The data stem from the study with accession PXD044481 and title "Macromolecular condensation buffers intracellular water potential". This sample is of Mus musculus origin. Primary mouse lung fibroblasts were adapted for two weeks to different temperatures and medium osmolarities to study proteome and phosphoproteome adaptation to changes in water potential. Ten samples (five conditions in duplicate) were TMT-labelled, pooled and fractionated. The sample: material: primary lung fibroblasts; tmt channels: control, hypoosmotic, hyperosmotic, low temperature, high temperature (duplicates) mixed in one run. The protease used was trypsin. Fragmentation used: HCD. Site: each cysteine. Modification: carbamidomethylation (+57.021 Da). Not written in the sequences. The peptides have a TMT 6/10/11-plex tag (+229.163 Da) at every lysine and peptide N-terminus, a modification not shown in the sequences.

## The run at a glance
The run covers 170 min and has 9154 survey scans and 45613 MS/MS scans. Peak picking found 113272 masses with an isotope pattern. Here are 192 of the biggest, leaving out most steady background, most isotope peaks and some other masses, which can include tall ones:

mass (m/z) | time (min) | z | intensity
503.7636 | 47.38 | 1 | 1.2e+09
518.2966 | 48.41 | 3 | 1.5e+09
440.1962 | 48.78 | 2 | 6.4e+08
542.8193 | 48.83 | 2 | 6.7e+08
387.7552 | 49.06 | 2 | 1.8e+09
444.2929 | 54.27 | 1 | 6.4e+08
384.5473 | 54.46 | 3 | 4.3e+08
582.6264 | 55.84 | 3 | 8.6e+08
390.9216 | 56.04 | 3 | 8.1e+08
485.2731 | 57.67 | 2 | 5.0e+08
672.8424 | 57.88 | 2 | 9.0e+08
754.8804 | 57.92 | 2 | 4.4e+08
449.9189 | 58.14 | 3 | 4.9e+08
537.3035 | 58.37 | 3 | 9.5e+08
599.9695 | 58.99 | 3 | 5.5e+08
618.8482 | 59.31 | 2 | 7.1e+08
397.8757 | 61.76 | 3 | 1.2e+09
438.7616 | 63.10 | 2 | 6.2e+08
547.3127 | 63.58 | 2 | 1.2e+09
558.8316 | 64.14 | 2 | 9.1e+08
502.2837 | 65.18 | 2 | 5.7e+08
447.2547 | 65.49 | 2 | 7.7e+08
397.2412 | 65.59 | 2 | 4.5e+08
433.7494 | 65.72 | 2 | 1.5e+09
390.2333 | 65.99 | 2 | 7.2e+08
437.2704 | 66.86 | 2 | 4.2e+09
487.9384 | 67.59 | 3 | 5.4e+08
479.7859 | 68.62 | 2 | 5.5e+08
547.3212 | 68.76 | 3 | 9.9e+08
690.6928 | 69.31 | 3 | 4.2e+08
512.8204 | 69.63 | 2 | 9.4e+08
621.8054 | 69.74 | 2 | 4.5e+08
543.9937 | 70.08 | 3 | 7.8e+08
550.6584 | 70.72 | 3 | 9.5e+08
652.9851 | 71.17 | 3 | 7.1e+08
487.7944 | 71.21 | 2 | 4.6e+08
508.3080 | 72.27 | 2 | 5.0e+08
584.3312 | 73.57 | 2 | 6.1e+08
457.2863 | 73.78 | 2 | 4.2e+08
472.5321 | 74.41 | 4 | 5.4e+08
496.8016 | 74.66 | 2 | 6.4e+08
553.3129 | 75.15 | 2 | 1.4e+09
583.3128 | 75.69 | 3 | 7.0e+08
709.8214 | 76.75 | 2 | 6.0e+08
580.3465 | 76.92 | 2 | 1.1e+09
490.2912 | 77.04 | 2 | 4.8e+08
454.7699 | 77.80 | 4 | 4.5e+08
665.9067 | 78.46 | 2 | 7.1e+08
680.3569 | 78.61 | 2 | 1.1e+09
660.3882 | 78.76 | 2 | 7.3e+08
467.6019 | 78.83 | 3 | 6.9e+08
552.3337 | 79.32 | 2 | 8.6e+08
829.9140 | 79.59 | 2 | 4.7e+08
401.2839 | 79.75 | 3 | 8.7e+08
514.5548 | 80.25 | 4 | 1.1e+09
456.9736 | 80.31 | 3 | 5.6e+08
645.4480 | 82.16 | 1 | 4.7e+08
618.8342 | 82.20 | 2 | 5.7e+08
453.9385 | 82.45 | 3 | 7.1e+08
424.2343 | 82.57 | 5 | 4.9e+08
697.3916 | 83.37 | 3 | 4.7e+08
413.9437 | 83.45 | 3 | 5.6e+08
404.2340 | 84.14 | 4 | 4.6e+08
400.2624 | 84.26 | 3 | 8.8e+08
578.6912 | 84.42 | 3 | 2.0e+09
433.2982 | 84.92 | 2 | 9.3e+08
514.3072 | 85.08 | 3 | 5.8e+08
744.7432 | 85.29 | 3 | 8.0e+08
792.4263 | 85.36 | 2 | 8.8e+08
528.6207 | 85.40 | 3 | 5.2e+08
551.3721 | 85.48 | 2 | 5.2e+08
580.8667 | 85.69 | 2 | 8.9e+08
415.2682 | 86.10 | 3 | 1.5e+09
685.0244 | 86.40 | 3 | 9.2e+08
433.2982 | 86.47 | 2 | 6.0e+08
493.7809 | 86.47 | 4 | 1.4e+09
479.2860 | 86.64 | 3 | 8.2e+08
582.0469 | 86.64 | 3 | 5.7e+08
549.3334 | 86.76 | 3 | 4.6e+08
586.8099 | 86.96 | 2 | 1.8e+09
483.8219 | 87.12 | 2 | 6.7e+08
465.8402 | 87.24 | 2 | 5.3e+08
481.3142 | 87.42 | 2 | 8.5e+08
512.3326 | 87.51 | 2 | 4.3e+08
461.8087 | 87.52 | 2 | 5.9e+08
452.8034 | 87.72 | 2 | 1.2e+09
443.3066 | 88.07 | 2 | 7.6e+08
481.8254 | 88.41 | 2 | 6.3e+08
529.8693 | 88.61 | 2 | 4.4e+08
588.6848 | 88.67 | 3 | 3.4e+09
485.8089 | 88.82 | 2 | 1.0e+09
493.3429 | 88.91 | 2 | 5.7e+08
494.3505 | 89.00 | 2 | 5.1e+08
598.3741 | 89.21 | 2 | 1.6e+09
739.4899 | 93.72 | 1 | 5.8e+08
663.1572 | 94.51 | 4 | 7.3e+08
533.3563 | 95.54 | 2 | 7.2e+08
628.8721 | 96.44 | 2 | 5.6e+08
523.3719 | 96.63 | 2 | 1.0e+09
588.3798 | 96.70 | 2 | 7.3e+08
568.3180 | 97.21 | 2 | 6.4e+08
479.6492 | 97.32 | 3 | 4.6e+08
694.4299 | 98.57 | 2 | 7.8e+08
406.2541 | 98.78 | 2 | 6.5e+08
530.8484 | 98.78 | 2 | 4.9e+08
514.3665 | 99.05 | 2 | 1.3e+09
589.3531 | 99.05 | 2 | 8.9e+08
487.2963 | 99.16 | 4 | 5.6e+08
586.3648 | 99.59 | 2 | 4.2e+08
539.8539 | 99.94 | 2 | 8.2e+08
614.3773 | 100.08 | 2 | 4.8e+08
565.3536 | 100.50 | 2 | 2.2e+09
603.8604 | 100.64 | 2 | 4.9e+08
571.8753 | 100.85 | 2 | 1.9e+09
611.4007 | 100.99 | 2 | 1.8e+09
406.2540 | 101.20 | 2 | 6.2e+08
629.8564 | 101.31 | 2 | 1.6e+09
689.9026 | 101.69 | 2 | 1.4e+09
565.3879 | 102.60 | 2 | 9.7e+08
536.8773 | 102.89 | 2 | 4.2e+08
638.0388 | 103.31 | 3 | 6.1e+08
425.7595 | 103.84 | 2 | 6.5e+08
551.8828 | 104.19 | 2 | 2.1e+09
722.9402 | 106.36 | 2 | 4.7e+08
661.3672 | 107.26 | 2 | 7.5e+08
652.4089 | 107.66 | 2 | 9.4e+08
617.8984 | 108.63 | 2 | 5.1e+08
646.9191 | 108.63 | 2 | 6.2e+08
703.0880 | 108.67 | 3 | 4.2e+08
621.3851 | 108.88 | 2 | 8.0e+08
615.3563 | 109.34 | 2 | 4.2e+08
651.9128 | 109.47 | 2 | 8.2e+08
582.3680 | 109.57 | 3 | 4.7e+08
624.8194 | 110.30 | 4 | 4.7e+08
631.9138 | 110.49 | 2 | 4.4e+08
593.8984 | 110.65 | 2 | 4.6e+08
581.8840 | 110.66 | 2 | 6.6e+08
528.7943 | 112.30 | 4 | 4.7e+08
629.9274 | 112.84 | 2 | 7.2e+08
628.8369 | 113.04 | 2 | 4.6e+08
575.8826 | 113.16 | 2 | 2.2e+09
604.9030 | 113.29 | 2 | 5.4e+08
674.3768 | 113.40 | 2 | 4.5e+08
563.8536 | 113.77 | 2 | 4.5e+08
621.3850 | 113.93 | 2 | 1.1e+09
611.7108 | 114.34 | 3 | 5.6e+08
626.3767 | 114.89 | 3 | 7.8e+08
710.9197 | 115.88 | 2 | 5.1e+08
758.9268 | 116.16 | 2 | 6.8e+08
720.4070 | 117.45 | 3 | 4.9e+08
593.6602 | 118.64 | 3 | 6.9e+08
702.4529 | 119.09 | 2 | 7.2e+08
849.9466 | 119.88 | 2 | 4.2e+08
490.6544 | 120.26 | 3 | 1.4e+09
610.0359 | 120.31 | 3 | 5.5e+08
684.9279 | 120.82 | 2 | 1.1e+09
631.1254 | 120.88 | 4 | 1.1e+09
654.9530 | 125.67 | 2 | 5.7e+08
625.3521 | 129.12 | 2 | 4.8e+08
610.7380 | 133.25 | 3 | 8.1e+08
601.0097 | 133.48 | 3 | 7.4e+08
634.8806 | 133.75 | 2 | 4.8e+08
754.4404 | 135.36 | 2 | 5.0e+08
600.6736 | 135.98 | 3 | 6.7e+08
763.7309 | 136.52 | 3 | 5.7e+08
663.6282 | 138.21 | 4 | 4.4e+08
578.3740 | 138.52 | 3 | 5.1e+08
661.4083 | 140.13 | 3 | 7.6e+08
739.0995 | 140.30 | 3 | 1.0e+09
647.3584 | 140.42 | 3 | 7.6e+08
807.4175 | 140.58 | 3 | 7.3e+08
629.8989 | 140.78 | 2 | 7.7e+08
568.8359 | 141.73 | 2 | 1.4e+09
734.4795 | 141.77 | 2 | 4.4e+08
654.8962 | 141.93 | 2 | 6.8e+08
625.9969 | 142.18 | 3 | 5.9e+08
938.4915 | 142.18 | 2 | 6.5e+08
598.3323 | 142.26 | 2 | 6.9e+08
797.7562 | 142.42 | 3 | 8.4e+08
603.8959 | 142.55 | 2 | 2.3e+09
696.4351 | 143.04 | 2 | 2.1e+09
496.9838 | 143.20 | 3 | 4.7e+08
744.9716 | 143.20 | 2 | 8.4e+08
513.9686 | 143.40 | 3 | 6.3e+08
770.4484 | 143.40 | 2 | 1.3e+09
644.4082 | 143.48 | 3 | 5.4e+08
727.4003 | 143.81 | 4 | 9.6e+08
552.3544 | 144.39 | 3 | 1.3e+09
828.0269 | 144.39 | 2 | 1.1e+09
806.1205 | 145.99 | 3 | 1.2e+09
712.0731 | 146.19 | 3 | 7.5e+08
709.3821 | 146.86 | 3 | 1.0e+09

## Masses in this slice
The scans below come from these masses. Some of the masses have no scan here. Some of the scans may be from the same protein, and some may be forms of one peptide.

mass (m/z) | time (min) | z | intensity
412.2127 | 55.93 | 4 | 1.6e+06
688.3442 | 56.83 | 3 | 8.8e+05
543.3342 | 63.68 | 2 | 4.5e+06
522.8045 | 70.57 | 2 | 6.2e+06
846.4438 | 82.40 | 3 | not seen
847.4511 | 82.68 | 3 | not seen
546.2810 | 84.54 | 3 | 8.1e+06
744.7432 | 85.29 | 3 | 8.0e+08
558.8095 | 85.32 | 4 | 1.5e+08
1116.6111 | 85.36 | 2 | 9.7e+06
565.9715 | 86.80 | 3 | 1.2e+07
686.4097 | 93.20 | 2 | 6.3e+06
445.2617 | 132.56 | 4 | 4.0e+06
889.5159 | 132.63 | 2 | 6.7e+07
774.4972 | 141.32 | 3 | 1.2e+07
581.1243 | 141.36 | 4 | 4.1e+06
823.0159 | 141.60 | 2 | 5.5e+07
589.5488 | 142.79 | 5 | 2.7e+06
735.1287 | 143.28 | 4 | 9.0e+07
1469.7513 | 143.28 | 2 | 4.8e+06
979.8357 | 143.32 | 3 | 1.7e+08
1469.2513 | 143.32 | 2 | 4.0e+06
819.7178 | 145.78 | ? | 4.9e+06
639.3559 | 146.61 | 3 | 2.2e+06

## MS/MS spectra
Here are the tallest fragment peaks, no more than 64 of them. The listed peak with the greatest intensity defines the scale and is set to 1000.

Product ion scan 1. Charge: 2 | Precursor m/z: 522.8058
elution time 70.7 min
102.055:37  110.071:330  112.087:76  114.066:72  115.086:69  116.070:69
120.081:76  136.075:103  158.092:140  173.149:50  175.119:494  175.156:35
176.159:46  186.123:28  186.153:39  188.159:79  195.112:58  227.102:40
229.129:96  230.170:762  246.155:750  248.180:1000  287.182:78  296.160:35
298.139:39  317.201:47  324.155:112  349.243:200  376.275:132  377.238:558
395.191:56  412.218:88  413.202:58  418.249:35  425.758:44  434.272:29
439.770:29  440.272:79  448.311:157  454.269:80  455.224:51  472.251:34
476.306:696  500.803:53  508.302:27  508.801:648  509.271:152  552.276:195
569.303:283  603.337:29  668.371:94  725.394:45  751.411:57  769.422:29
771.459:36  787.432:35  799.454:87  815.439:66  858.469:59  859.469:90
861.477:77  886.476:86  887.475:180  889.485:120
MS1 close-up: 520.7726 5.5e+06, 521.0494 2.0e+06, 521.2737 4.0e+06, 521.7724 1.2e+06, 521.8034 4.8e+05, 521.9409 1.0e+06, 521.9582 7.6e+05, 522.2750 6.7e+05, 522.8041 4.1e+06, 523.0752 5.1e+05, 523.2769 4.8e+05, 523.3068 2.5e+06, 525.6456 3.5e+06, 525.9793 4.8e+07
First choice: FVPPEAR (98%)
Peak labels:
ion	m/z
immonium E	102.06
immonium R-NH3	112.09
immonium F	120.08
y1-NH3	158.09
y1	175.12
internal-PP	195.11
internal-PE	227.10
y2-NH3	229.13
tag ion	230.17
y2	246.16
internal-PEA	298.14
internal-PPE	324.16
a1	349.24
b1	377.24
internal-PPEA	395.19
a2	448.31
y4-NH3	455.22
y4	472.25
b2	476.31
y5-NH3	552.28
y5	569.30
y6	668.37
a5	771.46
b5	799.45

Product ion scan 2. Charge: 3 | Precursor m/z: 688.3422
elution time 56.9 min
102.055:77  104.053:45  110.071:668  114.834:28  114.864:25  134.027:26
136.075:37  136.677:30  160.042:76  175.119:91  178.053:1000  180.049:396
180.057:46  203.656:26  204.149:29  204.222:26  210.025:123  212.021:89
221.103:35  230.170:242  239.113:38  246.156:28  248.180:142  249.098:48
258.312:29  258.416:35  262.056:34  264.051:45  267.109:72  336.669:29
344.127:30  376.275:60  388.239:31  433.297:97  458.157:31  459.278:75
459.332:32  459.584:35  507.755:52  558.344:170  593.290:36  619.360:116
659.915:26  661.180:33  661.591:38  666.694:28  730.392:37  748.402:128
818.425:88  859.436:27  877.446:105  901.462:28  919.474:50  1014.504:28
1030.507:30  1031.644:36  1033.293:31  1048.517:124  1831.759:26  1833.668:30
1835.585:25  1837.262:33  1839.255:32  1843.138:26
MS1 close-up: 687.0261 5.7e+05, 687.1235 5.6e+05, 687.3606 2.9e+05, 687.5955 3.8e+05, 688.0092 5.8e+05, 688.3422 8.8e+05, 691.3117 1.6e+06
First choice: GTAVMETEHEEGEGK selected as M+1 (99%)
Peak labels:
ion	m/z
immonium E	102.06
immonium M	104.05
immonium H	110.07
tag ion	230.17
y1	376.28
b2	388.24
y2	433.30
b3	459.28
y7++	507.76
b4	558.34
b9++	593.29
y4	619.36
y5-H2O	730.39
y5	748.40
b6	818.43
y6-H2O	859.44
y6	877.45
b7-H2O	901.46
b7	919.47
y7	1014.50
b8-H2O	1030.51
b8	1048.52

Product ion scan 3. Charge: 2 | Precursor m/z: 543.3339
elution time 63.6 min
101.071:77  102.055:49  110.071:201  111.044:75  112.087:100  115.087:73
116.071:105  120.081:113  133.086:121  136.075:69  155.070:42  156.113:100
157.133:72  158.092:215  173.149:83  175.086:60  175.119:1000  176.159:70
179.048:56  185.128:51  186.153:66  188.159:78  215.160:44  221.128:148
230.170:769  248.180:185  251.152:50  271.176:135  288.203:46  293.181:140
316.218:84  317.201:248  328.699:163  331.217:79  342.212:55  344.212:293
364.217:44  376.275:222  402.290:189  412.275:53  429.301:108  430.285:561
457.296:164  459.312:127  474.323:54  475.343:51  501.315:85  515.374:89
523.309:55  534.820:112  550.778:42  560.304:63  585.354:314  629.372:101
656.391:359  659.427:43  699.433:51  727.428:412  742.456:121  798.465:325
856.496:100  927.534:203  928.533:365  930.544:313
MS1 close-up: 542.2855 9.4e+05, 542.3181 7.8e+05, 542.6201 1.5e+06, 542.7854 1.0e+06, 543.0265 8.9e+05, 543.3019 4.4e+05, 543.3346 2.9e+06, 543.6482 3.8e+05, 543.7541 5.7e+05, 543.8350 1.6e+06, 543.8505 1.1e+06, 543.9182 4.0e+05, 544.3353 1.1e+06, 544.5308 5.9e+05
First choice: NLQAAALR (99%)
Peak labels:
ion	m/z
immonium Q	101.07
immonium R-NH3	112.09
internal-AL-CO	157.13
y1-NH3	158.09
y1	175.12
internal-AL	185.13
tag ion	230.17
y2-NH3	271.18
y2	288.20
a1	316.22
y3-NH3	342.21
b1	344.21
a2	429.30
b2	457.30
y5	501.32
p-NH3++	534.82
b3	585.35
y6	629.37
b4	656.39
a5	699.43
b5	727.43
y7	742.46
b6	798.47

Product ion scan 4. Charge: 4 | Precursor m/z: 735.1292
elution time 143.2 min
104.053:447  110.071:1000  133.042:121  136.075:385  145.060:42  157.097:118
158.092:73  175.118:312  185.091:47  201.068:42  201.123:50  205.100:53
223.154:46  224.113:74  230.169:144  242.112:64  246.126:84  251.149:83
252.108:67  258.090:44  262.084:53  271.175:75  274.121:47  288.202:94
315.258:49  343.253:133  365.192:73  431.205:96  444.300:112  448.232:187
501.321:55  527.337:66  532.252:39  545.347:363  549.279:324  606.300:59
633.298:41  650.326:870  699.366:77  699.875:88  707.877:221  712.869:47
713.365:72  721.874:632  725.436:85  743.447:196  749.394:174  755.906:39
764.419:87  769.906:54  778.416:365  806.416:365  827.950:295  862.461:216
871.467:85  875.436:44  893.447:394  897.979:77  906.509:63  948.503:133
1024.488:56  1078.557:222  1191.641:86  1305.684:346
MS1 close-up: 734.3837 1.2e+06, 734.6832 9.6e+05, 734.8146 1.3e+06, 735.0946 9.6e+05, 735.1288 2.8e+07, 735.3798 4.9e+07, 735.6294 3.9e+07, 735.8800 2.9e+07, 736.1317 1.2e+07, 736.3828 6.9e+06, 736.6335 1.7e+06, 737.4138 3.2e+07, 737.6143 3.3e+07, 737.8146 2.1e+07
First choice: LTTPTYGDLNHLVSATMSGVTTCLR (99%)
Peak labels:
ion	m/z
immonium M	104.05
immonium H	110.07
immonium C(cam)	133.04
immonium Y	136.08
internal-SG	145.06
internal-GV	157.10
y1-NH3	158.09
y1	175.12
internal-VT	201.12
internal-HL-CO	223.15
internal-NH-CO	224.11
tag ion	230.17
internal-CL-CO	246.13
internal-HL	251.15
internal-NH	252.11
internal-TC	262.08
y2-NH3	271.18
internal-CL	274.12
y2	288.20
a1	315.26
b1	343.25
internal-LNH	365.19
y3-NH3	431.21
b2	444.30
y3	448.23
b3-H2O	527.34
y4-NH3	532.25
b3	545.35
y4	549.28
y5-NH3	633.30
y5	650.33
b11-H2O++	712.87
b11-NH3++	713.37
b11++	721.87
b5-H2O	725.44
b5	743.45
y6	749.39
b12-NH3++	769.91
b12++	778.42
y7	806.42
b13++	827.95
b14-H2O++	862.46
b14++	871.47
y8-H2O	875.44
y8	893.45
b15-H2O++	897.98
b6	906.51
b16-H2O++	948.50
y9	1024.49
b8	1078.56
b9	1191.64
b10	1305.68

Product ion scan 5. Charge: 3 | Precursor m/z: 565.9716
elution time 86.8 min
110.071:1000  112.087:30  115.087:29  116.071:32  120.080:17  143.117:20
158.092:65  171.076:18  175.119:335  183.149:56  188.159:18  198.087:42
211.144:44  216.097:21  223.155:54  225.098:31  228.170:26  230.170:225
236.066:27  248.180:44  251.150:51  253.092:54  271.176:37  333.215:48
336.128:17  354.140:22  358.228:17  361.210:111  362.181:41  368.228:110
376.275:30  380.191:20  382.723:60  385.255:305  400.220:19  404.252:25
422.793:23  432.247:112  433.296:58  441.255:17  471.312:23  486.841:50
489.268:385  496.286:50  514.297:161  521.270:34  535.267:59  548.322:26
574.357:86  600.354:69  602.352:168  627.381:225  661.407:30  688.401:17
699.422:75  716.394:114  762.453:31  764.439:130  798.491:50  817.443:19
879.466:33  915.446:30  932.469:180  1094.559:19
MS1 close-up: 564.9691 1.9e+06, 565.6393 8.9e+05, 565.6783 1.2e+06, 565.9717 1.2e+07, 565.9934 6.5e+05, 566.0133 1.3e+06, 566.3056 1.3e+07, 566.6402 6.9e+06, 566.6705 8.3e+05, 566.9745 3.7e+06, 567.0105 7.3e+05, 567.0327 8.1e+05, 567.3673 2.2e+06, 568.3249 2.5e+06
First choice: MAGINTDHLEPLR (99%)
Peak labels:
ion	m/z
immonium H	110.07
immonium R-NH3	112.09
y1-NH3	158.09
y1	175.12
internal-PL-CO	183.15
internal-NT-H2O	198.09
internal-PL	211.14
internal-NT	216.10
internal-HL-CO	223.16
internal-DH-CO	225.10
tag ion	230.17
internal-HL	251.15
internal-DH	253.09
y2-NH3	271.18
a1	333.22
internal-TDH-H2O	336.13
internal-TDH	354.14
b1	361.21
internal-HLE-H2O	362.18
y3-NH3	368.23
internal-HLE	380.19
y6++	382.72
y3	385.26
a2	404.25
b2	432.25
b3	489.27
y4-H2O	496.29
y4	514.30
b8++	535.27
a4	574.36
b4	602.35
y5	627.38
a5	688.40
b5	716.39
y6	764.44
b6	817.44
y7	879.47
b7-NH3	915.45
b7	932.47
y9	1094.56
Further peaks fit a co-eluting peptide: QLEVVHTLDGK (3+), giving y1 376.28, y2 433.30, b2 471.31, y3 548.32, b3 600.35, y4 661.41, b4 699.42, y5 762.45, b5 798.49

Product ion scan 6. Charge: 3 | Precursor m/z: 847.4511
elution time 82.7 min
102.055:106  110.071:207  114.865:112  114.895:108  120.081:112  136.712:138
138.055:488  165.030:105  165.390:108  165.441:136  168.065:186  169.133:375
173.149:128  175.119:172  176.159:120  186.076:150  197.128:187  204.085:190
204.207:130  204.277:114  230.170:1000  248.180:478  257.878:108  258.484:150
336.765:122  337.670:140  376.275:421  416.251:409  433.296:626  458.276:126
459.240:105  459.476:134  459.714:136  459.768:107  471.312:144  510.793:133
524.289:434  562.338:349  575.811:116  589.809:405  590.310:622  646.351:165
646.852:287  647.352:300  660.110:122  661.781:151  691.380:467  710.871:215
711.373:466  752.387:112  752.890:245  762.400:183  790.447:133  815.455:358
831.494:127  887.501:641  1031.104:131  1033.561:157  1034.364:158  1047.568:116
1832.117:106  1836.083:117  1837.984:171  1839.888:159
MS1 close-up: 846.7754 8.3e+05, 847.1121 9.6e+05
First choice: KEDSEMLETEPVEEGK selected as M+3 (99%)
Peak labels:
ion	m/z
immonium E	102.06
tag ion	230.17
y1	376.28
b3++	416.25
y2	433.30
b4++	459.77
b5++	524.29
y3	562.34
b6++	589.81
b6++ isotope	590.31
b7++	646.35
b7++ isotope	646.85
b7++ 2nd isotope	647.35
y4	691.38
b8++	710.87
b8++ isotope	711.37
b9-H2O++	752.39
b9-H2O++ isotope	752.89
y5	790.45
b3	831.49
y6	887.50
b5	1047.57

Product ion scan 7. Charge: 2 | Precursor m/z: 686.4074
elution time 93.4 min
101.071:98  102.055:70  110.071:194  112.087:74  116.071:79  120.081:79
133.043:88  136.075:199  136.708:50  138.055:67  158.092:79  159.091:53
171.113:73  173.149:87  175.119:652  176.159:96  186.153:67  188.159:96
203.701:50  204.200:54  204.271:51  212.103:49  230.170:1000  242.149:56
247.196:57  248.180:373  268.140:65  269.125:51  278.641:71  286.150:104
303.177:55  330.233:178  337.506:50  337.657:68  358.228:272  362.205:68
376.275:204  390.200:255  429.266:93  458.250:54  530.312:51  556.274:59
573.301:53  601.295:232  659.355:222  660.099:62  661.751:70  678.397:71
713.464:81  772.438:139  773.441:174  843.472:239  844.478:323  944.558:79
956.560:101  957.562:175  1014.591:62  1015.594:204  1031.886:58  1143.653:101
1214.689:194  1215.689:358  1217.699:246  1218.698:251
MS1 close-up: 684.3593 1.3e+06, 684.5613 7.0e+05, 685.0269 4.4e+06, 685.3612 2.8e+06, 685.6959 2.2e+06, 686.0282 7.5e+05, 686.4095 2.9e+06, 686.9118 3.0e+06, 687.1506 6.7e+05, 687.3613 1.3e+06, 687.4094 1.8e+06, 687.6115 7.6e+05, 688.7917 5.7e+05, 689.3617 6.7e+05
First choice: QATELALLQR (99%)
Peak labels:
ion	m/z
immonium Q	101.07
immonium E	102.06
immonium R-NH3	112.09
y1-NH3	158.09
y1	175.12
tag ion	230.17
y2-NH3	286.15
y2	303.18
a1	330.23
b1	358.23
b2	429.27
b3	530.31
b4	659.36
y6	713.46
b5	772.44
b6	843.47
b7	956.56
y9	1014.59

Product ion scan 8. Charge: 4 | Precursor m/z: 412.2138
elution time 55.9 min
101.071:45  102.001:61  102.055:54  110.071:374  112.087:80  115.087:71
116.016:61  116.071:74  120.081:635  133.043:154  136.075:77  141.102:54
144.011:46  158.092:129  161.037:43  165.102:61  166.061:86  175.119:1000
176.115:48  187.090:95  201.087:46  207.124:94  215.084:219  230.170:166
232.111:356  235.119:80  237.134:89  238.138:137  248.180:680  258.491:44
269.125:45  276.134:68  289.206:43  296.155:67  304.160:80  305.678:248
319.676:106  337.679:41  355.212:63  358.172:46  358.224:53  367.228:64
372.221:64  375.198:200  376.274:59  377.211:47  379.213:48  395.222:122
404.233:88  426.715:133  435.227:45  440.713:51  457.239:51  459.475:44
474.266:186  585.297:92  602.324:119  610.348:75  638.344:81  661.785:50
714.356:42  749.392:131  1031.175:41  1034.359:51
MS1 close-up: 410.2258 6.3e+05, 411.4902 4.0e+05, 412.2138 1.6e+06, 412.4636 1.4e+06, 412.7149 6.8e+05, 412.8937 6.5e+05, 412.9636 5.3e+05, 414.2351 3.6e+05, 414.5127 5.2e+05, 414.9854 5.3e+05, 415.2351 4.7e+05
First choice: CVSSPHFQVAER (99%)
Peak labels:
ion	m/z
immonium Q	101.07
immonium E	102.06
immonium H	110.07
immonium R-NH3	112.09
immonium F	120.08
immonium C(cam)	133.04
y1-NH3	158.09
y1	175.12
tag ion	230.17
y7+++	296.16
y2	304.16
y3-NH3	358.17
y3	375.20
y4-NH3	457.24
y4	474.27
y5-NH3	585.30
y5	602.32
y6	749.39

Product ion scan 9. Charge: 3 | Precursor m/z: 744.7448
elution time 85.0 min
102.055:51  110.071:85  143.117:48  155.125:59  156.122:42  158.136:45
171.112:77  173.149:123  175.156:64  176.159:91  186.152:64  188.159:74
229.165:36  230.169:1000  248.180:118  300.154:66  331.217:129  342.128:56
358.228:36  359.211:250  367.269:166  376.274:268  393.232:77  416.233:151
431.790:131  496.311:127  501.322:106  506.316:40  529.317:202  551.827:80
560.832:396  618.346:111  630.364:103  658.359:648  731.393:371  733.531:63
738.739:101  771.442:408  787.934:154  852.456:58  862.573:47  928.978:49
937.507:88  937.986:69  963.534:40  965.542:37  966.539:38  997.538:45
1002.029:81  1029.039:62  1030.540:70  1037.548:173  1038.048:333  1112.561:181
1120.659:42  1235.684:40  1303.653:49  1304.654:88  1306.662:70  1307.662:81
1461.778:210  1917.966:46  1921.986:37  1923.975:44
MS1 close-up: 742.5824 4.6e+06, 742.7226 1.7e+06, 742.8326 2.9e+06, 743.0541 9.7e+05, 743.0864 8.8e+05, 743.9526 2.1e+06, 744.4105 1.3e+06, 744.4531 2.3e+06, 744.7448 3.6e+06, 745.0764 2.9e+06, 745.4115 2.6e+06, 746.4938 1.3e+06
First choice: EGLELPEDEEEKK (99%)
Peak labels:
ion	m/z
immonium E	102.06
internal-GL-CO	143.12
internal-GL	171.11
tag ion	230.17
internal-GLE	300.15
a1	331.22
internal-PED	342.13
b1	359.21
y2++	367.27
y1	376.27
b2	416.23
y3++	431.79
y4++	496.31
a3	501.32
b3	529.32
y5-H2O++	551.83
y5++	560.83
y6++	618.35
a4	630.36
b4	658.36
y8++	731.39
y2	733.53
p-H2O+++	738.74
b5	771.44
y9++	787.93
y10++	852.46
y3	862.57
b12++	928.98
y12++	937.51
b7	997.54
b8	1112.56
y5	1120.66
y6	1235.68
y8	1461.78

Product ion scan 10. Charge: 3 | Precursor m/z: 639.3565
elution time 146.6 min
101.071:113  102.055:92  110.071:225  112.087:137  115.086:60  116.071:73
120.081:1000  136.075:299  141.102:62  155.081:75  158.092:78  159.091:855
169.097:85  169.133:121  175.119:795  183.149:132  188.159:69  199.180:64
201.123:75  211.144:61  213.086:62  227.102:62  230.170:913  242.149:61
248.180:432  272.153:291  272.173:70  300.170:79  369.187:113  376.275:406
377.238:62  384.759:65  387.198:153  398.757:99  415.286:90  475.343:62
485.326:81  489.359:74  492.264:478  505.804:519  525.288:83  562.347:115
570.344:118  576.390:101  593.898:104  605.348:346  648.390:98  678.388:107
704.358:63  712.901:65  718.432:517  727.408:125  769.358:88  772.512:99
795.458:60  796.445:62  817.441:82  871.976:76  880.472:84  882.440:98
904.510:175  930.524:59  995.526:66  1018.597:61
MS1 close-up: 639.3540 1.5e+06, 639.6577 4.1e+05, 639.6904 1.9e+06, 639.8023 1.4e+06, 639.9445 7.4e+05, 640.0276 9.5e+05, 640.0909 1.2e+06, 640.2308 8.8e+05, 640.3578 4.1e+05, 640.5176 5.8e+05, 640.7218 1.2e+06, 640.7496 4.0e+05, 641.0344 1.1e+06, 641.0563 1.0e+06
First choice: FDLLWLIQDRPDR (99%)
Peak labels:
ion	m/z
immonium Q	101.07
immonium R-NH3	112.09
immonium F	120.08
y1-NH3	158.09
immonium W	159.09
y1	175.12
internal-PD	213.09
tag ion	230.17
internal-IQ	242.15
y4++	272.15
internal-LW-CO	272.17
internal-LW	300.17
y3-H2O	369.19
b1	377.24
y3	387.20
b2	492.26
y4-H2O	525.29
b3	605.35
y11++	712.90
b4	718.43
y6-NH3	769.36
y7-NH3	882.44
b5	904.51
y8-NH3	995.53

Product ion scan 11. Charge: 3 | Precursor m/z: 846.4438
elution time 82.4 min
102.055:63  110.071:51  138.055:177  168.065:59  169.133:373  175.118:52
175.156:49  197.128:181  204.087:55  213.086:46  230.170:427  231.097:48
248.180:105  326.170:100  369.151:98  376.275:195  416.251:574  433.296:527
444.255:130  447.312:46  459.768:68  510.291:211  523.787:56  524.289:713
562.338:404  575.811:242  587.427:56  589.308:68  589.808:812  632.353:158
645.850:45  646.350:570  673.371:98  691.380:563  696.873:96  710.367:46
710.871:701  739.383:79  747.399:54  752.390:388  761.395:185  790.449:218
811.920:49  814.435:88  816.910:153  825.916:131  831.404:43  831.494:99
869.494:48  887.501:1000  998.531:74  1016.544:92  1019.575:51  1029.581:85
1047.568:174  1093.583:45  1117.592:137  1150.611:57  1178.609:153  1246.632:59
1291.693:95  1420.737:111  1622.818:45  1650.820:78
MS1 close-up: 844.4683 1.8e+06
First choice: KEDSEMLETEPVEEGK (99%)
Peak labels:
ion	m/z
immonium E	102.06
internal-PV-CO	169.13
internal-PV	197.13
internal-ET-H2O	213.09
tag ion	230.17
internal-ET	231.10
internal-EPV	326.17
y1	376.28
b3++	416.25
y2	433.30
y6++	444.26
b4++	459.77
b5++	524.29
y3	562.34
b1	587.43
b6++	589.81
b7++	646.35
y4-H2O	673.37
y4	691.38
b8++	710.87
b9-H2O++	752.39
b9++	761.40
y5	790.45
b10-H2O++	816.91
b10++	825.92
b3	831.49
y6-H2O	869.49
y6	887.50
y7-H2O	998.53
y7	1016.54
a5	1019.58
b5	1047.57
y8	1117.59
a6	1150.61
b6	1178.61
y9	1246.63
b7	1291.69
b8	1420.74
b10	1650.82

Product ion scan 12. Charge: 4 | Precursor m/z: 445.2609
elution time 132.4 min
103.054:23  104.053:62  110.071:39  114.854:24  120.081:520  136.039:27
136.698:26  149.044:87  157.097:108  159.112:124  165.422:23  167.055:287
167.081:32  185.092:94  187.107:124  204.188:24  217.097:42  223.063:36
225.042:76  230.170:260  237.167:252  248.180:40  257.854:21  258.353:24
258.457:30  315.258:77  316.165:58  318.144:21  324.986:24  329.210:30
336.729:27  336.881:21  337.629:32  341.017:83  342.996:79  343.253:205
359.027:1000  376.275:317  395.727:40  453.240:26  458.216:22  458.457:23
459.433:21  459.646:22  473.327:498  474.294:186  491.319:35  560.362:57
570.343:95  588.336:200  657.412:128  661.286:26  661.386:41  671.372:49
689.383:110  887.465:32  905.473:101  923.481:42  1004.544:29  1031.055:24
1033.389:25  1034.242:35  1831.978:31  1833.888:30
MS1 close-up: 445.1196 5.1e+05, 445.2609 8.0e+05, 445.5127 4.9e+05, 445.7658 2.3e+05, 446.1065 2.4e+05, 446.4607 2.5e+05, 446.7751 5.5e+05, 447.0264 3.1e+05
First choice: IMNTFSVVPSPK (99%)
Peak labels:
ion	m/z
immonium M	104.05
immonium F	120.08
internal-PS-CO	157.10
internal-SV-CO	159.11
internal-PS-H2O	167.08
internal-PS	185.09
internal-SV	187.11
tag ion	230.17
y2++	237.17
a1	315.26
y4++	329.21
b1	343.25
y1	376.28
y2	473.33
b2	474.29
y3	560.36
b3	588.34
y4	657.41
a4	661.39
b4-H2O	671.37
b4	689.38
b6-H2O	905.47
b6	923.48
b7-H2O	1004.54

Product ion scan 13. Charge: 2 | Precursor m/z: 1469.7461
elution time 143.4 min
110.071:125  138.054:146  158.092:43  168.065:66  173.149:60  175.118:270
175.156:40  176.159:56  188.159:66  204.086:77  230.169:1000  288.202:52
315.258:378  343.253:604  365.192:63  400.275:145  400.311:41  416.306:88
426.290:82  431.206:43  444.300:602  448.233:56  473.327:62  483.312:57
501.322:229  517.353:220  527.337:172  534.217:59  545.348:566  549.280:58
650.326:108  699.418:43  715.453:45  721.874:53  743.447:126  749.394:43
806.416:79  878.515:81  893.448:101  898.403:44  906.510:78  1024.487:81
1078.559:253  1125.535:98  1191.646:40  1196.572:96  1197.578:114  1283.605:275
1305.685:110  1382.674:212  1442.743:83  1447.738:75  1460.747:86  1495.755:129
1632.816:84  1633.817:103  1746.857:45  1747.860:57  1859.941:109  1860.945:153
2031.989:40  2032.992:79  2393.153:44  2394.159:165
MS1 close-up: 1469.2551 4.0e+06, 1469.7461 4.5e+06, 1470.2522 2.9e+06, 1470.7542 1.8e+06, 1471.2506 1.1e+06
First choice: LTTPTYGDLNHLVSATMSGVTTCLR selected as M+1 (90%)
Peak labels:
ion	m/z
immonium H	110.07
y1-NH3	158.09
y1	175.12
tag ion	230.17
y2	288.20
a1	315.26
b1	343.25
internal-LNH	365.19
a2	416.31
b2-H2O	426.29
y3-NH3	431.21
b2	444.30
y3	448.23
a3	517.35
b3-H2O	527.34
internal-PTYGD	534.22
b3	545.35
y4	549.28
y5	650.33
a5	715.45
b5	743.45
y6	749.39
y7	806.42
a6	878.52
y8	893.45
b6	906.51
y9	1024.49
b8	1078.56
y10	1125.54
b9	1191.65
y11	1196.57
y11 isotope	1197.58
y12	1283.61
b10	1305.69
y13	1382.67
b11	1442.74
p-NH3++	1460.75
y14	1495.76
y15	1632.82
y15 isotope	1633.82
y16	1746.86
y16 isotope	1747.86
y17	1859.94
y17 isotope	1860.95
y19	2031.99
y19 isotope	2032.99
y22	2393.15
y22 isotope	2394.16

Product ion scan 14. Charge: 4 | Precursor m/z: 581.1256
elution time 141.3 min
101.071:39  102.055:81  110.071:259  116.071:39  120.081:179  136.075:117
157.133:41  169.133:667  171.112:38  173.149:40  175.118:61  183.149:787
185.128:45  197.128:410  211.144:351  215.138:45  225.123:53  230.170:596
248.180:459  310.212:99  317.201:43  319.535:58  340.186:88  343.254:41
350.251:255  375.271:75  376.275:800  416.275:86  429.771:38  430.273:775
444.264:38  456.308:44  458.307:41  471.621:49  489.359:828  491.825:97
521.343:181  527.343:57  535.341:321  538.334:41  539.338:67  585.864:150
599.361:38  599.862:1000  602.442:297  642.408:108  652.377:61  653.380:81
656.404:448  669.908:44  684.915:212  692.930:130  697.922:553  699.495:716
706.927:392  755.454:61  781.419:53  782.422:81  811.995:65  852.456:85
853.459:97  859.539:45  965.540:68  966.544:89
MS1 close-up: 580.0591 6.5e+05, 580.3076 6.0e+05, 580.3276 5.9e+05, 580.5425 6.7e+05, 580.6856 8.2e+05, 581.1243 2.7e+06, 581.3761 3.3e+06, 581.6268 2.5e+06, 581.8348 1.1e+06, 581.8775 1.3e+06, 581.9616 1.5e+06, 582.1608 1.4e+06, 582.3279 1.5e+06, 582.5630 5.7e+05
First choice: SQGKPIELTPLPLLK (99%)
Peak labels:
ion	m/z
immonium Q	101.07
immonium E	102.06
internal-PI-CO	183.15
internal-LT-H2O	197.13
internal-PI	211.14
internal-LT	215.14
tag ion	230.17
b1	317.20
internal-PIE	340.19
y4++	350.25
y1	376.28
b4++	430.27
y2	489.36
b6++	535.34
b7++	599.86
y3	602.44
b8++	656.40
b9-H2O++	697.92
y4	699.50
b9++	706.93
b10++	755.45
b11++	812.00
b4	859.54

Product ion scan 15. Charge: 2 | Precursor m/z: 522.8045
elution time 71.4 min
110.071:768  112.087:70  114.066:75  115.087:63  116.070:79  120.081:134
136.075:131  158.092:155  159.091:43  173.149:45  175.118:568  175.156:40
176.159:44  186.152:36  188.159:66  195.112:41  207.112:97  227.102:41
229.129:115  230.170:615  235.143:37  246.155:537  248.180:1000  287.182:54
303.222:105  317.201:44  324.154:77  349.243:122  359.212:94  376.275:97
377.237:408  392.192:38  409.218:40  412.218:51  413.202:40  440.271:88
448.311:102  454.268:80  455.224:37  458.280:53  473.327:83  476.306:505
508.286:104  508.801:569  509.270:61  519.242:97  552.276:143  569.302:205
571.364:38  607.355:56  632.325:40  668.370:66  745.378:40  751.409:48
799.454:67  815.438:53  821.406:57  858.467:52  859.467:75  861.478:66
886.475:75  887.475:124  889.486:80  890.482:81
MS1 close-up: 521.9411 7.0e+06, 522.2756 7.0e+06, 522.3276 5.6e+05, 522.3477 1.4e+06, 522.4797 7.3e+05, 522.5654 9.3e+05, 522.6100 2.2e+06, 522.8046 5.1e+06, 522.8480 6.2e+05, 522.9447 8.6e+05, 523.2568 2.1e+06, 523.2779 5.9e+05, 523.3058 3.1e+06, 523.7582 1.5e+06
The same precursor as scan 1. Shared peaks include scan 1's b1, b2, b5, y1, y2, y5 and y6.
First choice: FVPPEAR (90%)
Peak labels:
ion	m/z
immonium R-NH3	112.09
immonium F	120.08
y1-NH3	158.09
y1	175.12
y2-NH3	229.13
tag ion	230.17
y2	246.16
internal-PPE	324.15
a1	349.24
b1	377.24
a2	448.31
y4-NH3	455.22
b2	476.31
y5-NH3	552.28
y5	569.30
y6	668.37
b5	799.45

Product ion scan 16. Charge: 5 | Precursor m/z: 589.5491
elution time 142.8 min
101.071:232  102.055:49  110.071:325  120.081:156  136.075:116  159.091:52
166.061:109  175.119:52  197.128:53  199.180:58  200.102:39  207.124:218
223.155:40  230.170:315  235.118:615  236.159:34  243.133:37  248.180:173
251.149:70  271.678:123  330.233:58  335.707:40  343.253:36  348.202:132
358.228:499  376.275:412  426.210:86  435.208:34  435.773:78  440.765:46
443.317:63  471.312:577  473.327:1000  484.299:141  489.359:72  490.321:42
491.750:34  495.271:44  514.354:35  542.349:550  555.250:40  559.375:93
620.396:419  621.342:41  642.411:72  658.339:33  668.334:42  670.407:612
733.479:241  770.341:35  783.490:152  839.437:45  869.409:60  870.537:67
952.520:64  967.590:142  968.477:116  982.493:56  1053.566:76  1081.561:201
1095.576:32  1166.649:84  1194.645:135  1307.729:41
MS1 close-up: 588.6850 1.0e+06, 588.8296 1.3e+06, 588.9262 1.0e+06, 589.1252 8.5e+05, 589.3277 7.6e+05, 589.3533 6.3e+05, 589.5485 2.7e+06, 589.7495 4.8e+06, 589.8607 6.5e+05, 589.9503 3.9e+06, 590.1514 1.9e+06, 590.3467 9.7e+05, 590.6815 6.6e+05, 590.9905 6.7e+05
First choice: QLAQLLEGRPDQSVVIPHLFPK (99%)
Peak labels:
ion	m/z
immonium Q	101.07
immonium E	102.06
immonium H	110.07
immonium F	120.08
internal-AQ	200.10
internal-PH-CO	207.12
internal-HL-CO	223.16
tag ion	230.17
internal-PH	235.12
internal-LE	243.13
internal-HL	251.15
a1	330.23
internal-IPH	348.20
b1	358.23
y1	376.28
internal-GRPD	426.21
y5++	435.77
a2	443.32
b2	471.31
y2	473.33
y6++	484.30
internal-PHLF	495.27
a3	514.35
b3	542.35
y3	620.40
a4	642.41
b4	670.41
y4	733.48
b5	783.49
y5	870.54
y6	967.59

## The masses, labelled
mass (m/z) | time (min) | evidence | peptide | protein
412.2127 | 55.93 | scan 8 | CVSSPHFQVAER | Ppp2r5e (or a close relative)
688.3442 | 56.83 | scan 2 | GTAVMETEHEEGEGK selected as M+1 | Piezo1
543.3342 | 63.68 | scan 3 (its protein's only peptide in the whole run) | NLQAAALR | Tex10 (rests on one peptide)
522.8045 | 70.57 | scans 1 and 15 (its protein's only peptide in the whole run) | FVPPEAR | Lsg1 (rests on one peptide)
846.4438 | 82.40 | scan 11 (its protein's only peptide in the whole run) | KEDSEMLETEPVEEGK | Mapk6 (rests on one peptide)
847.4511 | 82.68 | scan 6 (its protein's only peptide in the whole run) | KEDSEMLETEPVEEGK selected as M+3 | Mapk6 (rests on one peptide)
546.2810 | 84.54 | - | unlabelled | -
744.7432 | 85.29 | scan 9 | EGLELPEDEEEKK | Hsp90aa1 (or a close relative)
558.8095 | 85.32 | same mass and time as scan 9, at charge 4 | EGLELPEDEEEKK | Hsp90aa1 (or a close relative)
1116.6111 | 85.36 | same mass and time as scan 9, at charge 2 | EGLELPEDEEEKK | Hsp90aa1 (or a close relative)
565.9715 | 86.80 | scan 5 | MAGINTDHLEPLR | Piezo1
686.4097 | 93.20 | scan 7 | QATELALLQR | Arhgef2
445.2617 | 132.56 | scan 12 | IMNTFSVVPSPK | Tubb5 (or a close relative)
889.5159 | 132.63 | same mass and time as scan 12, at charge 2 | IMNTFSVVPSPK | Tubb5 (or a close relative)
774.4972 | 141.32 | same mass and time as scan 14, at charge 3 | SQGKPIELTPLPLLK | Ppp2r5e
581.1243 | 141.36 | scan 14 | SQGKPIELTPLPLLK | Ppp2r5e
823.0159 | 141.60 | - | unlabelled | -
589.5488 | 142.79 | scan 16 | QLAQLLEGRPDQSVVIPHLFPK | Piezo1
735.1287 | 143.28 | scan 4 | LTTPTYGDLNHLVSATMSGVTTCLR | Tubb5 (or a close relative)
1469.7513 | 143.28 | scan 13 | LTTPTYGDLNHLVSATMSGVTTCLR selected as M+1 | Tubb5 (or a close relative)
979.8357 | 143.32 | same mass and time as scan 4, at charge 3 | LTTPTYGDLNHLVSATMSGVTTCLR | Tubb5 (or a close relative)
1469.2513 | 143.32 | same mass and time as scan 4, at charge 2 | LTTPTYGDLNHLVSATMSGVTTCLR | Tubb5 (or a close relative)
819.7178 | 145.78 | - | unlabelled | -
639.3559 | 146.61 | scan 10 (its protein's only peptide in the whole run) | FDLLWLIQDRPDR | Mcm7 (rests on one peptide)

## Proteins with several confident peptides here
- Scans 2, 5 and 16: 3 peptides of Piezo-type mechanosensitive ion channel component 1 (Piezo1, E2JF22). These scans cover residues 1122-1134, 1901-1915 and 2353-2374 of its 2547 residues.
- Scans 4, 12 and 13: 2 peptides of Tubulin beta-5 chain (Tubb5, P99024). These scans cover residues 163-174 and 217-241 of its 444 residues. Each could also come from a close relative.
- Scans 8 and 14: 2 peptides of Serine/threonine-protein phosphatase 2A 56 kDa regulatory subunit epsilon isoform (Ppp2r5e, Q61151). These scans cover residues 38-52 and 351-362 of its 467 residues. 1 of the peptides could also come from a close relative.